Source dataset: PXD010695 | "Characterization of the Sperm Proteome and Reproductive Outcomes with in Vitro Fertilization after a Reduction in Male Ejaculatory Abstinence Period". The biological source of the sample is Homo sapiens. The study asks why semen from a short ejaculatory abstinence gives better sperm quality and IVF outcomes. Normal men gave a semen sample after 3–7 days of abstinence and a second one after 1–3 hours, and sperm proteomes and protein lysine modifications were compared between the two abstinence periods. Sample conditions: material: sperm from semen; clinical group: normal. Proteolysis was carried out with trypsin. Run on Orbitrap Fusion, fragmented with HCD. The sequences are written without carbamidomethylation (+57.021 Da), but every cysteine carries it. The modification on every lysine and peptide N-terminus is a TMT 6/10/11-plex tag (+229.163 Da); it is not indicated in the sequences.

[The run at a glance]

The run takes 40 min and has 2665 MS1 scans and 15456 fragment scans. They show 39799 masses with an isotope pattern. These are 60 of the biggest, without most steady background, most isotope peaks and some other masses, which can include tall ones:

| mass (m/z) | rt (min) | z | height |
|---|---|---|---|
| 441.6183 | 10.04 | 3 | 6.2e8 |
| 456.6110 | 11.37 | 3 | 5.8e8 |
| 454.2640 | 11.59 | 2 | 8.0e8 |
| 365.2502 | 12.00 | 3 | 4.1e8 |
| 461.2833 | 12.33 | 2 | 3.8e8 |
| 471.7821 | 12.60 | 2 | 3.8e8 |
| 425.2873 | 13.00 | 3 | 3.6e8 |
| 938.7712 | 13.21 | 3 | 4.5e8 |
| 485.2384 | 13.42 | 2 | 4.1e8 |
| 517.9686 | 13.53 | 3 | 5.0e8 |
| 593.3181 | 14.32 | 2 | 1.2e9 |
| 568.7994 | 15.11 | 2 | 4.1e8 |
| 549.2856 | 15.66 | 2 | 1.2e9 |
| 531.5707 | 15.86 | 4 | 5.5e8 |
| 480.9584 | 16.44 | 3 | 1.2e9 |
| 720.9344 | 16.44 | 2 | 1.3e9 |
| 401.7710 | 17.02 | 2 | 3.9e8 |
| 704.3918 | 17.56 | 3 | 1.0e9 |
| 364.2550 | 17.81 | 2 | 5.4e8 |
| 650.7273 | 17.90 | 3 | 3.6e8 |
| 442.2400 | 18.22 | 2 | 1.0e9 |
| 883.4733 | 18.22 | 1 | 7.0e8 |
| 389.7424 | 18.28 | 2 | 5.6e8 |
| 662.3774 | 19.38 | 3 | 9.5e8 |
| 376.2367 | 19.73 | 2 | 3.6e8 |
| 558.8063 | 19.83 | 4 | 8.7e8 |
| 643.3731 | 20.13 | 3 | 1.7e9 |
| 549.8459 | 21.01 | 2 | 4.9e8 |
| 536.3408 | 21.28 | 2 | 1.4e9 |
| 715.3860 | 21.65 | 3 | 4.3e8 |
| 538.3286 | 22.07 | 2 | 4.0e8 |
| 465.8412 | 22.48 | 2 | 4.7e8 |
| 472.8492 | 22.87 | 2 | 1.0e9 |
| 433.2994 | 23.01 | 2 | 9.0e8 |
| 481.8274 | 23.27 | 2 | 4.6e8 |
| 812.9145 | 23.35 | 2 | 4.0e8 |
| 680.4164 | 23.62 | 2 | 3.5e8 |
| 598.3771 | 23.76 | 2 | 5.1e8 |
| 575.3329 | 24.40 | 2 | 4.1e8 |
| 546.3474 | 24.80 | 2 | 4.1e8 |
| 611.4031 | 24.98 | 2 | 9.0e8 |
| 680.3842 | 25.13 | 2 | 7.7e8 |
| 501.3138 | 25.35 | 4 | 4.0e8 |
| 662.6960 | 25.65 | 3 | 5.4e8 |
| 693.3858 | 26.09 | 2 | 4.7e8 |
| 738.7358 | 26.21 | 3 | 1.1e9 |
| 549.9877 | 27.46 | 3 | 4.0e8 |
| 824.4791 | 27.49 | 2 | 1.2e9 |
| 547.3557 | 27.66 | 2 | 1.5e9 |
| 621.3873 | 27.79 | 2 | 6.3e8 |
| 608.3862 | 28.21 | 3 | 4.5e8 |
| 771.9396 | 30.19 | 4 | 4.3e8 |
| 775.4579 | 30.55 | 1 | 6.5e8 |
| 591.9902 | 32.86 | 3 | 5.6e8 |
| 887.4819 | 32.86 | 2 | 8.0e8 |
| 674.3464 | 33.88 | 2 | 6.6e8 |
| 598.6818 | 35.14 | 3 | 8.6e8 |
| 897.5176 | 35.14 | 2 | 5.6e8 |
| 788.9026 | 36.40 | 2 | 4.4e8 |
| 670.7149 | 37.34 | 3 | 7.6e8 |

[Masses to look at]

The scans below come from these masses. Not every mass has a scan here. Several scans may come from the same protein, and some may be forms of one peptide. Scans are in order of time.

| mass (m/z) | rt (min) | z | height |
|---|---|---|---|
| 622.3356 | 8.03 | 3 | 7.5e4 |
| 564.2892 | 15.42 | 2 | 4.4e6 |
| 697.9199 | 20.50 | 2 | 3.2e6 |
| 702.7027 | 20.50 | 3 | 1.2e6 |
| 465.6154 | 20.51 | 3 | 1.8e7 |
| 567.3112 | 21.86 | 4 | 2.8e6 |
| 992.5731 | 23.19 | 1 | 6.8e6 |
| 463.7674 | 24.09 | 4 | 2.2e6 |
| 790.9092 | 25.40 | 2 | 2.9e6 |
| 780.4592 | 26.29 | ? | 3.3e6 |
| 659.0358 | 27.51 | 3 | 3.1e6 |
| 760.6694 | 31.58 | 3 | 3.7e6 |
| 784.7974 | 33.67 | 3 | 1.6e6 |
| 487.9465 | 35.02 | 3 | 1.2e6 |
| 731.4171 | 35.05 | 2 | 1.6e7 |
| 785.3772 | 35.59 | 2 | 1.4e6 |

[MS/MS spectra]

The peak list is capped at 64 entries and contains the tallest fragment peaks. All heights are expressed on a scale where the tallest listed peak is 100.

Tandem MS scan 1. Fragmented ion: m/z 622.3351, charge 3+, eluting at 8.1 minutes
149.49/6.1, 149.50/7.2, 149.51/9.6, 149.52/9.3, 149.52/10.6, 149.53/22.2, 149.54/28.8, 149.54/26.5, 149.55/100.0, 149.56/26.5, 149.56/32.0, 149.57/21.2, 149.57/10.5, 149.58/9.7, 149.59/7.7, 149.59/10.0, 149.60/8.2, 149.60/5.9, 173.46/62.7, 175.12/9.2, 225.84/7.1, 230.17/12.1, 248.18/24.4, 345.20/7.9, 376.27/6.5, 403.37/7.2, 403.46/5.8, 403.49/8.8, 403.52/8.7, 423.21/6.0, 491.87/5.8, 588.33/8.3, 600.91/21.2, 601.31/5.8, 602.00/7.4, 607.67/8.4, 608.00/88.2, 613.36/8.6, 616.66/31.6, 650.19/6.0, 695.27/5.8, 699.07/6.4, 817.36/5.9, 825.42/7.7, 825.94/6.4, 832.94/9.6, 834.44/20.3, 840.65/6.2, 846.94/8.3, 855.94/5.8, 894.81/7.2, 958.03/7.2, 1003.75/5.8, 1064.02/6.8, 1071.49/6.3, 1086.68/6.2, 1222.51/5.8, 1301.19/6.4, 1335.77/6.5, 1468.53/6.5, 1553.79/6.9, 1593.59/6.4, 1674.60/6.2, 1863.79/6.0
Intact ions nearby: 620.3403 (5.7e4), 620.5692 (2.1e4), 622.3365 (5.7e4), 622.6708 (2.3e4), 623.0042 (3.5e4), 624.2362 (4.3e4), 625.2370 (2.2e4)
Annotated peaks: no assignments
ID: no peptide assigned

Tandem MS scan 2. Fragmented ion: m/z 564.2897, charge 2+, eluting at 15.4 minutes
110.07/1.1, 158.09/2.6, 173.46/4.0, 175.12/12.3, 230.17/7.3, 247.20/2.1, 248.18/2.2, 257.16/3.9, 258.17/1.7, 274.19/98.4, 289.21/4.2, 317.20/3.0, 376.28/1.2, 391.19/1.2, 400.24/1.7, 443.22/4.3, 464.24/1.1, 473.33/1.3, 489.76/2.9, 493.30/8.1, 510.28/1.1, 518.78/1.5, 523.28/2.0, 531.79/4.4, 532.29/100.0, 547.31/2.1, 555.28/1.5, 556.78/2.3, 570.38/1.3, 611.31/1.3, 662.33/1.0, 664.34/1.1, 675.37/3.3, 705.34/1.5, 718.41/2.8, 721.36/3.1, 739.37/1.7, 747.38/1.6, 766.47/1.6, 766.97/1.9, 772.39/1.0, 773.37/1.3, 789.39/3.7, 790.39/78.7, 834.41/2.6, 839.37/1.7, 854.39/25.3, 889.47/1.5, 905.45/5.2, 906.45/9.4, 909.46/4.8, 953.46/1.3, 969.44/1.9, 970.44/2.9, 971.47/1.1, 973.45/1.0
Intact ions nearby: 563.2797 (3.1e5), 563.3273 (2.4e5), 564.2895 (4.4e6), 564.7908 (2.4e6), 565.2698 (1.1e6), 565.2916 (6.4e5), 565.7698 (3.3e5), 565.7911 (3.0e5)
Annotated peaks: {"175.12": "y1", "274.19": "y2", "664.34": "y5", "317.20": "b1", "464.24": "b2", "611.31": "b3", "739.37": "b4", "854.39": "b5", "953.46": "b6", "158.09": "y1-NH3", "257.16": "y2-NH3", "747.38": "y6-CH4SO", "400.24": "b2-CH4SO", "547.31": "b3-CH4SO", "675.37": "b4-CH4SO", "790.39": "b5-CH4SO", "289.21": "a1", "532.29": "p-CH4SO^2+", "555.28": "p-H2O^2+", "230.17": "cleaved tag"}
ID: SM[Oxidation]FQDVR
Posterior probability: 99%
Source protein: Cytosolic purine 5'-nucleotidase (NT5C2, P49902)

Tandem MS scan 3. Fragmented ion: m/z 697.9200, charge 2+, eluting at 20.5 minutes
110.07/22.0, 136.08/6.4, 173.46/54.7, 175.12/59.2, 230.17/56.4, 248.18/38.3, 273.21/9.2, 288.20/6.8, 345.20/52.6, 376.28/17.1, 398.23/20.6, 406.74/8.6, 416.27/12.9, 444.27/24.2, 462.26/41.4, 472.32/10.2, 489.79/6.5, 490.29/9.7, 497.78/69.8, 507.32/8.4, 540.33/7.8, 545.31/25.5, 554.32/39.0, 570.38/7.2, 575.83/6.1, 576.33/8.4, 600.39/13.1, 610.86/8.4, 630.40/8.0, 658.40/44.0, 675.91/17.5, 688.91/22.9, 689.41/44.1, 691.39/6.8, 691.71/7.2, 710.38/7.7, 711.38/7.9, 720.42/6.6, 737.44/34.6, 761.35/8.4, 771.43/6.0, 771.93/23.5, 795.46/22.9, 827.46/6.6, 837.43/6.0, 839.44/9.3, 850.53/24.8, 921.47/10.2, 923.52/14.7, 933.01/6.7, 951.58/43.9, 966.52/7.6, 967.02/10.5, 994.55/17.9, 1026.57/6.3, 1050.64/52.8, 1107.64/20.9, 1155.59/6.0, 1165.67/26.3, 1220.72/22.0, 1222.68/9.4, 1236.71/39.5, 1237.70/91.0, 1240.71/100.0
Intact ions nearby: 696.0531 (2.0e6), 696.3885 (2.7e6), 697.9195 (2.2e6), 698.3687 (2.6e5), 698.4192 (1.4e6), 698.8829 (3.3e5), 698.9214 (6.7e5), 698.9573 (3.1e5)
Annotated peaks: {"175.12": "y1", "288.20": "y2", "472.32": "y4", "600.39": "y5", "737.44": "y6", "850.53": "y7", "951.58": "y8", "1050.64": "y9", "345.20": "b1", "444.27": "b2", "545.31": "b3", "658.40": "b4", "795.46": "b5", "398.23": "b5^2+", "923.52": "b6", "462.26": "b6^2+", "994.55": "b7", "497.78": "b7^2+", "1107.64": "b8", "554.32": "b8^2+", "1220.72": "b9", "610.86": "b9^2+", "720.42": "y6-NH3", "416.27": "a2", "630.40": "a4", "688.91": "p-H2O^2+", "689.41": "p-NH3^2+", "110.07": "imm(H)", "230.17": "cleaved tag"}
ID: DVTLHQALLR
Posterior probability: 99%
Source protein: Ran guanine nucleotide release factor (RANGRF, Q9HD47)

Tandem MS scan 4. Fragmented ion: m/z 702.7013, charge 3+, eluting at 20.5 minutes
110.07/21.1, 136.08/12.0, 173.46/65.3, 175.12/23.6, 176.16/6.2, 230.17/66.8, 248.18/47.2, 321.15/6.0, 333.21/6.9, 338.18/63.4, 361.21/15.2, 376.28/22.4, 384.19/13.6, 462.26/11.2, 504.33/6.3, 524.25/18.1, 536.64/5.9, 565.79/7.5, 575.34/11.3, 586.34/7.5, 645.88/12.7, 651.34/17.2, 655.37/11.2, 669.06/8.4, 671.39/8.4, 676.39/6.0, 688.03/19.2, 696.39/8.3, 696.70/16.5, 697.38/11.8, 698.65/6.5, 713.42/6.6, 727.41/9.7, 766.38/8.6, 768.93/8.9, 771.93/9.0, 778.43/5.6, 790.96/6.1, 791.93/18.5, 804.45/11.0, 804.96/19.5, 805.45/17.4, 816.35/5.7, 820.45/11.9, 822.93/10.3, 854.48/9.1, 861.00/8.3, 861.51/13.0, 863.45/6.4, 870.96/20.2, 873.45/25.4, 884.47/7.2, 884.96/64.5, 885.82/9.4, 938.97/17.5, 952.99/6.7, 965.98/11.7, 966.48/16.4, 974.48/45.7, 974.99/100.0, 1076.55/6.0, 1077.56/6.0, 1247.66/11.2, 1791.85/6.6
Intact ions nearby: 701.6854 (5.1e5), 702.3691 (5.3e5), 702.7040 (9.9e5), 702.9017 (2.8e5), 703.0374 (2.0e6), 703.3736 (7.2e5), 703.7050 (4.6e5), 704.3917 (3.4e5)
Annotated peaks: {"175.12": "y1", "338.18": "y2", "524.25": "y4", "816.35": "y6", "651.34": "y8^2+", "766.38": "y10^2+", "822.93": "y11^2+", "873.45": "y12^2+", "361.21": "b1", "462.26": "b2", "575.34": "b3", "676.39": "b4", "645.88": "b7^2+", "727.41": "b8^2+", "791.93": "b9^2+", "820.45": "b10^2+", "884.96": "b11^2+", "321.15": "y2-NH3", "333.21": "a1", "696.70": "p-H2O^3+", "778.43": "EQKY internal", "136.08": "imm(Y)", "230.17": "cleaved tag"}
ID: MTITEQKYEGEYR
Posterior probability: 99%
Source protein: ATP-binding cassette sub-family D member 3 (ABCD3, P28288)

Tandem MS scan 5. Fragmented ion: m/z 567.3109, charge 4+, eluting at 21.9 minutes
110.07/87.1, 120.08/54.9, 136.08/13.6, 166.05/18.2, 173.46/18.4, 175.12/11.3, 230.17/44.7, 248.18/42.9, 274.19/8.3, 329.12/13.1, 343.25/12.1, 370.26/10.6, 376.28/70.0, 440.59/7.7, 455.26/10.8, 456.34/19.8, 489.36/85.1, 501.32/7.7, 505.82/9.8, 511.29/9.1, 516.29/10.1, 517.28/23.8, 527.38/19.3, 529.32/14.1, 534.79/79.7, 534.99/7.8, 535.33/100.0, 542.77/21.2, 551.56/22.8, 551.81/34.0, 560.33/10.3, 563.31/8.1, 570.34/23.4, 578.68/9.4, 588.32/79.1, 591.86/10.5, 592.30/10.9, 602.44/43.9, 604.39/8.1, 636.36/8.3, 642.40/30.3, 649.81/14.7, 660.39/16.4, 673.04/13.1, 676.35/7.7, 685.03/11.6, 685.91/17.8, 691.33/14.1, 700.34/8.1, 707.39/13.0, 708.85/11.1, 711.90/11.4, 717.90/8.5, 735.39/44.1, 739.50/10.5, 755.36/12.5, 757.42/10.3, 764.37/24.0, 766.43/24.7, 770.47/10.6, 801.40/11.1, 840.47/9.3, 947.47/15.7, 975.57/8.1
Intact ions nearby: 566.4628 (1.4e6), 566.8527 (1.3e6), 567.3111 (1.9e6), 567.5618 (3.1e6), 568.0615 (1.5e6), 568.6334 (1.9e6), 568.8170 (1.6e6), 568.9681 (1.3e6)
Annotated peaks: {"376.28": "y1", "489.36": "y2", "602.44": "y3", "739.50": "y4", "370.26": "y4^2+", "591.86": "y8^2+", "660.39": "y9^2+", "440.59": "y9^3+", "717.90": "y10^2+", "766.43": "y11^2+", "511.29": "y11^3+", "517.28": "b3", "588.32": "b4", "735.39": "b5", "947.47": "b7", "542.77": "b8^2+", "592.30": "b9^2+", "649.81": "b10^2+", "700.34": "b11^2+", "764.37": "b12^2+", "757.42": "y11-H2O^2+", "691.33": "b11-H2O^2+", "755.36": "b12-H2O^2+", "560.33": "a4", "707.39": "a5", "110.07": "imm(H)", "120.08": "imm(F)", "230.17": "cleaved tag"}
ID: SEAAFPDHVDTQHLIK
Posterior probability: 99%
Source protein: Tetratricopeptide repeat protein 8 (TTC8, Q8TAM2)

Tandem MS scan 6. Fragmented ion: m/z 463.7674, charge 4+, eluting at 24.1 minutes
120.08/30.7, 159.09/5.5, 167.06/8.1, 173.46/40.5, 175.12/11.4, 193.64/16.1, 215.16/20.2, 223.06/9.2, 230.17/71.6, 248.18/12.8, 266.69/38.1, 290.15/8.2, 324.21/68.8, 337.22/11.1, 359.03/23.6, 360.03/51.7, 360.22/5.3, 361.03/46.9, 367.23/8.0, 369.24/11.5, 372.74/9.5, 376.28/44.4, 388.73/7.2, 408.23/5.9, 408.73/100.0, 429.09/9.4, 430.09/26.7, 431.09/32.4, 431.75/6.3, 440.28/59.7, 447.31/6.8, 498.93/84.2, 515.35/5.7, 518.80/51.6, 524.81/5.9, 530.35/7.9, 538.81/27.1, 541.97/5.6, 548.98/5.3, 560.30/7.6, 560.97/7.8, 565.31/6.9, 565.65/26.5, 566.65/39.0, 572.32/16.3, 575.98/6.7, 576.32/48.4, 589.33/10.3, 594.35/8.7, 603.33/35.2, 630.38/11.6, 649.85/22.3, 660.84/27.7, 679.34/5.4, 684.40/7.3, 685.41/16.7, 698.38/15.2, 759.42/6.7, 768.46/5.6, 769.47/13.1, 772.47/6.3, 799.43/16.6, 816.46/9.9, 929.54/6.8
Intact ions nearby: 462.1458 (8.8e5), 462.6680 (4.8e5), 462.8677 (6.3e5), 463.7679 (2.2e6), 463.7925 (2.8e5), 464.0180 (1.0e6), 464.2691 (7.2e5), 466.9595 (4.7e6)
Annotated peaks: no assignments
ID: not identified

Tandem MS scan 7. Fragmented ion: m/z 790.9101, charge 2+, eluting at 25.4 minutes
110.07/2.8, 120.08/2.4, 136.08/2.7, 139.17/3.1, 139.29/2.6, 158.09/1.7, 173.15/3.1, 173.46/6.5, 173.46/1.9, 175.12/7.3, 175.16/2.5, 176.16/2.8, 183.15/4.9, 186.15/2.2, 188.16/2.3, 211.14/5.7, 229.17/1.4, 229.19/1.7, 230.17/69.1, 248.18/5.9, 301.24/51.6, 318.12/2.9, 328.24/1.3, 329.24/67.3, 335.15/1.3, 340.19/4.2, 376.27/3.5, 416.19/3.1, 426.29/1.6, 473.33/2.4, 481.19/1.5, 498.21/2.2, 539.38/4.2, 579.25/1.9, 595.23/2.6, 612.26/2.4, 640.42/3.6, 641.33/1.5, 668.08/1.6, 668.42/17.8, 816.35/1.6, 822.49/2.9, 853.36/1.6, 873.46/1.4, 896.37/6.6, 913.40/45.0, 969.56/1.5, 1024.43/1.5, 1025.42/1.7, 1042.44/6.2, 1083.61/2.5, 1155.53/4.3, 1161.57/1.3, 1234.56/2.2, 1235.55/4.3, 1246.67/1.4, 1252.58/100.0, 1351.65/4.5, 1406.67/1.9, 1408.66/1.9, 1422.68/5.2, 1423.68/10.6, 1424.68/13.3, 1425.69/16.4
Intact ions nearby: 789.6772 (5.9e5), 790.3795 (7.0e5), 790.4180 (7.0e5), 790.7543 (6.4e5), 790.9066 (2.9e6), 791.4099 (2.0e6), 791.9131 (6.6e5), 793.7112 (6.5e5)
Annotated peaks: {"175.12": "y1", "335.15": "y2", "498.21": "y3", "612.26": "y4", "816.35": "y6", "913.40": "y7", "1042.44": "y8", "1155.53": "y9", "1252.58": "y10", "329.24": "b1", "426.29": "b2", "539.38": "b3", "668.42": "b4", "822.49": "b6", "969.56": "b7", "1083.61": "b8", "1246.67": "b9", "158.09": "y1-NH3", "318.12": "y2-NH3", "481.19": "y3-NH3", "595.23": "y4-NH3", "896.37": "y7-NH3", "1024.43": "y8-H2O", "1025.42": "y8-NH3", "1234.56": "y10-H2O", "1235.55": "y10-NH3", "301.24": "a1", "640.42": "a4", "183.15": "PL-CO internal", "211.14": "PL internal", "340.19": "PLE internal", "416.19": "PGFN internal", "579.25": "PGFNY internal", "641.33": "PLEPGF internal", "120.08": "imm(F)", "136.08": "imm(Y)", "230.17": "cleaved tag"}
ID: VPLEPGFNYCR
Posterior probability: 99%
Source protein: Tetratricopeptide repeat protein 21A (TTC21A, Q8NDW8)

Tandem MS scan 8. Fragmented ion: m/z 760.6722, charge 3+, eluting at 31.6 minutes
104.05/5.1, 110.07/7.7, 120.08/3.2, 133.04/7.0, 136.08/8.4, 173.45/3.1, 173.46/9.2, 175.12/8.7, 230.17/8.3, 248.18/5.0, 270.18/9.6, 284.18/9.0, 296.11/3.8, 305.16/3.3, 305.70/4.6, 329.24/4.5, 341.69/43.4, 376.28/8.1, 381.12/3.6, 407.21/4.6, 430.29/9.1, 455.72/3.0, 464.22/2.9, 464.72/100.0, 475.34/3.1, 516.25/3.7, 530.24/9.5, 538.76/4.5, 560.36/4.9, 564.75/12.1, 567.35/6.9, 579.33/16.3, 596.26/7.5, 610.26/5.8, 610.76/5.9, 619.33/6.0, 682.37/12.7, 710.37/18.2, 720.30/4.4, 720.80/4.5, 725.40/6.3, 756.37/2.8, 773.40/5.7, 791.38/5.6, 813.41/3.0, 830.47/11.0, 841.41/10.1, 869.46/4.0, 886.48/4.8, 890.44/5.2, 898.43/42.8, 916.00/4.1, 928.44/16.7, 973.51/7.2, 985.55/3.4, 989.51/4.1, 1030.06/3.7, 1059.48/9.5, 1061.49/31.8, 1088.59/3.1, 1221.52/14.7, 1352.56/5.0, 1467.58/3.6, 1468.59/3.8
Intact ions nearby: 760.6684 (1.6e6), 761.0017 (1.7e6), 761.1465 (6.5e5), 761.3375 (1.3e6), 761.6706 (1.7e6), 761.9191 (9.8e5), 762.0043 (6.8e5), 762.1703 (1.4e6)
Annotated peaks: {"175.12": "y1", "579.33": "y5", "710.37": "y6", "841.41": "y7", "898.43": "y8", "1061.49": "y9", "1221.52": "y10", "1352.56": "y11", "1467.58": "y12", "329.24": "b1", "430.29": "b2", "567.35": "b3", "284.18": "b3^2+", "682.37": "b4", "341.69": "b4^2+", "813.41": "b5", "407.21": "b5^2+", "928.44": "b6", "464.72": "b6^2+", "1059.48": "b7", "530.24": "b7^2+", "610.26": "b8^2+", "720.30": "b10^2+", "305.16": "y2-NH3", "455.72": "b6-H2O^2+", "381.12": "CYG internal", "104.05": "imm(M)", "110.07": "imm(H)", "120.08": "imm(F)", "133.04": "imm(C(cam))", "136.08": "imm(Y)", "230.17": "cleaved tag", "610.76": "b8^2+ 13C", "720.80": "b10^2+ 13C", "1468.59": "y12 13C"}
ID: VTHDMDMCYGMMGSLFR
Posterior probability: 99%
Source protein: Cytosolic purine 5'-nucleotidase (NT5C2, P49902)

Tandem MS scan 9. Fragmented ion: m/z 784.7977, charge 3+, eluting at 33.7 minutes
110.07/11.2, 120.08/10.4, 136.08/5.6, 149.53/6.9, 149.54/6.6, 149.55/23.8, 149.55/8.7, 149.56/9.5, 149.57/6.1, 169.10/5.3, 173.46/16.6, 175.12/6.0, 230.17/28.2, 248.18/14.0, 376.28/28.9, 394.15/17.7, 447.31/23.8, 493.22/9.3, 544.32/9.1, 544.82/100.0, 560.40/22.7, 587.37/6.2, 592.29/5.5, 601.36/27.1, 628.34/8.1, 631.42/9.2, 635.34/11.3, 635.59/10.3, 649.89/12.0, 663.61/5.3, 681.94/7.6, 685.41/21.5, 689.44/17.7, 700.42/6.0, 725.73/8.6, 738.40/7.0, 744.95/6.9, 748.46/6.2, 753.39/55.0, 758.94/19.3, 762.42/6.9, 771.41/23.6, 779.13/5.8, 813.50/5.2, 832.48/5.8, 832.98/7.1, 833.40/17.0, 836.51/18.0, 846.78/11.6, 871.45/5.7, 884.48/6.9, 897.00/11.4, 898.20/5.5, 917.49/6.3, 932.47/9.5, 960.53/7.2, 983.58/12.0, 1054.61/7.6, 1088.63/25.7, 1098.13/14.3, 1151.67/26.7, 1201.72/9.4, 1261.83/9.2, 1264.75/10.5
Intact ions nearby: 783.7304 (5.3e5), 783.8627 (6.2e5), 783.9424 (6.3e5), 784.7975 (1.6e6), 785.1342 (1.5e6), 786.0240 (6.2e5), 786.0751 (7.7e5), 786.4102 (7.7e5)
Annotated peaks: {"376.28": "y1", "447.31": "y2", "560.40": "y3", "689.44": "y4", "836.51": "y5", "983.58": "y6", "1054.61": "y7", "1151.67": "y8", "1264.75": "y9", "1088.63": "b6", "544.82": "b6^2+", "1201.72": "b7", "601.36": "b7^2+", "649.89": "b8^2+", "685.41": "b9^2+", "758.94": "b10^2+", "832.48": "b11^2+", "897.00": "b12^2+", "779.13": "p-NH3^3+", "169.10": "PA internal", "120.08": "imm(F)", "230.17": "cleaved tag", "832.98": "b11^2+ 13C"}
ID: SGKLEDIPAFFELAK
Posterior probability: 99%
Source protein: Tetratricopeptide repeat protein 21A (TTC21A, Q8NDW8)

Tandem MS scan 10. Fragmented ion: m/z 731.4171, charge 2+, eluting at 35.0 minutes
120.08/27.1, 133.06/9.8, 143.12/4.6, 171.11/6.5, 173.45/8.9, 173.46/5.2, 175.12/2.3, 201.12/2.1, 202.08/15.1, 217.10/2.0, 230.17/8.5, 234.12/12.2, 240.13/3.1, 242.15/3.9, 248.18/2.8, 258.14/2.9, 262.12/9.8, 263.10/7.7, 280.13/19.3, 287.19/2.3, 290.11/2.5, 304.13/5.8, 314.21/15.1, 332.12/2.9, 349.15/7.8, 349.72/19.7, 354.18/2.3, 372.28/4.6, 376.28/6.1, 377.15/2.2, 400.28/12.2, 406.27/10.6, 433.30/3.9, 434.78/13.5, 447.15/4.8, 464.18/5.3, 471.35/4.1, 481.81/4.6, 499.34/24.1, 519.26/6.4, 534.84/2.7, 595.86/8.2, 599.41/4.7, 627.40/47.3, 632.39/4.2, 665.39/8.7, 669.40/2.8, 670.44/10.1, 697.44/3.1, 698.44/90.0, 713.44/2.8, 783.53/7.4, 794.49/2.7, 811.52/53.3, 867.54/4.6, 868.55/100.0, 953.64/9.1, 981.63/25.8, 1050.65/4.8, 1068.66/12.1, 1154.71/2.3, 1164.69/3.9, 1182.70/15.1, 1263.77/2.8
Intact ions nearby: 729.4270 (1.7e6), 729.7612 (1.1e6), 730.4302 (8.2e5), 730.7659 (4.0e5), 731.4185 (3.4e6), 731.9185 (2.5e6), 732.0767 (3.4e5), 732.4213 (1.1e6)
Annotated peaks: {"133.06": "y1", "280.13": "y2", "287.19": "b1", "400.28": "b2", "499.34": "b3", "627.40": "b4", "698.44": "b5", "811.52": "b6", "868.55": "b7", "981.63": "b8", "1068.66": "b9", "1182.70": "b10", "262.12": "y2-H2O", "263.10": "y2-NH3", "377.15": "y3-NH3", "464.18": "y4-NH3", "1050.65": "b9-H2O", "1164.69": "b10-H2O", "372.28": "a2", "471.35": "a3", "599.41": "a4", "670.44": "a5", "783.53": "a6", "953.64": "a8", "1154.71": "a10", "143.12": "LG-CO internal", "171.11": "LG internal", "201.12": "LS internal", "202.08": "SN internal", "240.13": "GLS-H2O internal", "242.15": "ALG internal", "258.14": "GLS internal", "349.15": "SNF internal", "120.08": "imm(F)", "230.17": "cleaved tag"}
ID: GLVQALGLSNFN
Posterior probability: 99%
Source protein: Aldo-keto reductase family 1 member A1 (AKR1A1, P14550)

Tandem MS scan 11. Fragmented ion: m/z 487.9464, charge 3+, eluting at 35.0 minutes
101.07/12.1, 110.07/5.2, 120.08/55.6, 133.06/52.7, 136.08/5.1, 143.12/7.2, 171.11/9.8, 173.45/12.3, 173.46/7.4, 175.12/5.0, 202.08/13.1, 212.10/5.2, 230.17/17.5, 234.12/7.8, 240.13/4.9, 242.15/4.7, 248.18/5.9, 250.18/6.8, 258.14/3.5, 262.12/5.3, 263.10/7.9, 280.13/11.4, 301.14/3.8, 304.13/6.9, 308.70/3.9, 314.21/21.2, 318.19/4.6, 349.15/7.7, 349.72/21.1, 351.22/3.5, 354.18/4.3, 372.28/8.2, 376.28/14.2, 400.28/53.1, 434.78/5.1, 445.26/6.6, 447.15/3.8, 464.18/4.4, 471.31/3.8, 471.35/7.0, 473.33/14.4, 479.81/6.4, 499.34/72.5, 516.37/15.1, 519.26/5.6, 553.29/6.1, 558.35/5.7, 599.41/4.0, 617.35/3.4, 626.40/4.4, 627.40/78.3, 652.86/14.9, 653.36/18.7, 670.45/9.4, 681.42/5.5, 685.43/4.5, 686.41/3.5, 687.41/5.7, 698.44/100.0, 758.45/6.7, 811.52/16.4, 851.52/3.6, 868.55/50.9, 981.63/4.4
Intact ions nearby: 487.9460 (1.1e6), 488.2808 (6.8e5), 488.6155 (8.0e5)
The same neutral mass as scan 10, at another charge and at about the same time. Shared peaks include that scan's b3, b4, b5, b6, b7, b8, y1 and y2.
Annotated peaks: {"133.06": "y1", "280.13": "y2", "400.28": "b2", "499.34": "b3", "627.40": "b4", "698.44": "b5", "811.52": "b6", "868.55": "b7", "981.63": "b8", "262.12": "y2-H2O", "263.10": "y2-NH3", "464.18": "y4-NH3", "681.42": "b5-NH3", "851.52": "b7-NH3", "372.28": "a2", "471.35": "a3", "599.41": "a4", "670.45": "a5", "143.12": "LG-CO internal", "171.11": "LG internal", "202.08": "SN internal", "240.13": "GLS-H2O internal", "242.15": "ALG internal", "258.14": "GLS internal", "349.15": "SNF internal", "101.07": "imm(Q)", "120.08": "imm(F)", "230.17": "cleaved tag"}
ID: GLVQALGLSNFN
Posterior probability: 99%
Source protein: Aldo-keto reductase family 1 member A1 (AKR1A1, P14550)

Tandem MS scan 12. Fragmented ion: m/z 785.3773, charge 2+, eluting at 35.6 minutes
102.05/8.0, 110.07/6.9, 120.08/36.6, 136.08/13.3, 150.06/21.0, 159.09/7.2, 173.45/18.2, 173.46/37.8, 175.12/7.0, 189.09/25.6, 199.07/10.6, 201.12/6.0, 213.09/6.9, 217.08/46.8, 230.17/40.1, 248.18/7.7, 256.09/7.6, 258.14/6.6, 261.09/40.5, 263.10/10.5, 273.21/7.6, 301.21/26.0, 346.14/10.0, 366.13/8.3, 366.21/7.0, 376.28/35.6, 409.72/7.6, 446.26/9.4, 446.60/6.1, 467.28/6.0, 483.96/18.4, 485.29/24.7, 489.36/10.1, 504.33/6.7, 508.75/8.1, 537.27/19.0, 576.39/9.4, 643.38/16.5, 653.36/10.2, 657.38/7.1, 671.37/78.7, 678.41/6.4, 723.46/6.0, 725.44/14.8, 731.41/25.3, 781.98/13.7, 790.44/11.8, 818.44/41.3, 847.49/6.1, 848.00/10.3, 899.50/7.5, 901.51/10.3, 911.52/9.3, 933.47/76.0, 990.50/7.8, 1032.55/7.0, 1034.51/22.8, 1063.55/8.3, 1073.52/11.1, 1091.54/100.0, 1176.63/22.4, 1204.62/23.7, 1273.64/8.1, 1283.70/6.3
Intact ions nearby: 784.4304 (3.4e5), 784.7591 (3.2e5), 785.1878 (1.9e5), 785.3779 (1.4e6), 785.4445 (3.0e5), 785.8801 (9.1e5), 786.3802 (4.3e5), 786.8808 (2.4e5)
Annotated peaks: {"150.06": "y1", "366.13": "y3", "301.21": "b1", "485.29": "b3", "671.37": "b4", "818.44": "b5", "933.47": "b6", "1034.51": "b7", "1091.54": "b8", "1204.62": "b9", "261.09": "y2-H2O", "467.28": "b3-H2O", "653.36": "b4-H2O", "1073.52": "b8-H2O", "1273.64": "b10-H2O", "273.21": "a1", "643.38": "a4", "790.44": "a5", "1063.55": "a8", "1176.63": "a9", "189.09": "DT-CO internal", "199.07": "DT-H2O internal", "201.12": "LS internal", "217.08": "DT internal", "258.14": "GLS internal", "263.10": "FD internal", "102.05": "imm(E)", "120.08": "imm(F)", "159.09": "imm(W)", "230.17": "cleaved tag"}
ID: APSWFDTGLSEM
Posterior probability: 99%
Source protein: Alpha-crystallin B chain (CRYAB, P02511)

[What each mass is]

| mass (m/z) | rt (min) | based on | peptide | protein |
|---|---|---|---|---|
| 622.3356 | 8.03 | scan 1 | unlabelled | - |
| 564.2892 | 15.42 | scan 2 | SM[Oxidation]FQDVR | NT5C2 |
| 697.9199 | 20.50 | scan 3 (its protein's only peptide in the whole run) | DVTLHQALLR | RANGRF (rests on one peptide) |
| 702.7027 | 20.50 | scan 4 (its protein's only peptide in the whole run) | MTITEQKYEGEYR | ABCD3 (rests on one peptide) |
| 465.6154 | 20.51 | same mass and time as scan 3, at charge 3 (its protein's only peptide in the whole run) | DVTLHQALLR | RANGRF (rests on one peptide) |
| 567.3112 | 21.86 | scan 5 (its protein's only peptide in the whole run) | SEAAFPDHVDTQHLIK | TTC8 (rests on one peptide) |
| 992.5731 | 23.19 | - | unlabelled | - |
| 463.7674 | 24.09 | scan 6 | unlabelled | - |
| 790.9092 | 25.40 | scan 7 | VPLEPGFNYCR | TTC21A |
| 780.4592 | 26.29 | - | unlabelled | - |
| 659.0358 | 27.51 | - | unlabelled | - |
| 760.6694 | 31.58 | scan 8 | VTHDMDMCYGMMGSLFR | NT5C2 |
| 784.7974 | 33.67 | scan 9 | SGKLEDIPAFFELAK | TTC21A |
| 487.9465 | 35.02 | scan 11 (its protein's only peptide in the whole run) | GLVQALGLSNFN | AKR1A1 (rests on one peptide) |
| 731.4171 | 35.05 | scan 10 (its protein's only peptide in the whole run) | GLVQALGLSNFN | AKR1A1 (rests on one peptide) |
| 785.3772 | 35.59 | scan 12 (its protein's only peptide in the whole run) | APSWFDTGLSEM | CRYAB (rests on one peptide) |

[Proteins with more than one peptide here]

- Scans 2 and 8: 2 peptides of Cytosolic purine 5'-nucleotidase (NT5C2, P49902). These scans cover residues 196-202 and 426-442 of its 561 residues.
- Scans 7 and 9: 2 peptides of Tetratricopeptide repeat protein 21A (TTC21A, Q8NDW8). These scans cover residues 1004-1018 and 1024-1034 of its 1320 residues.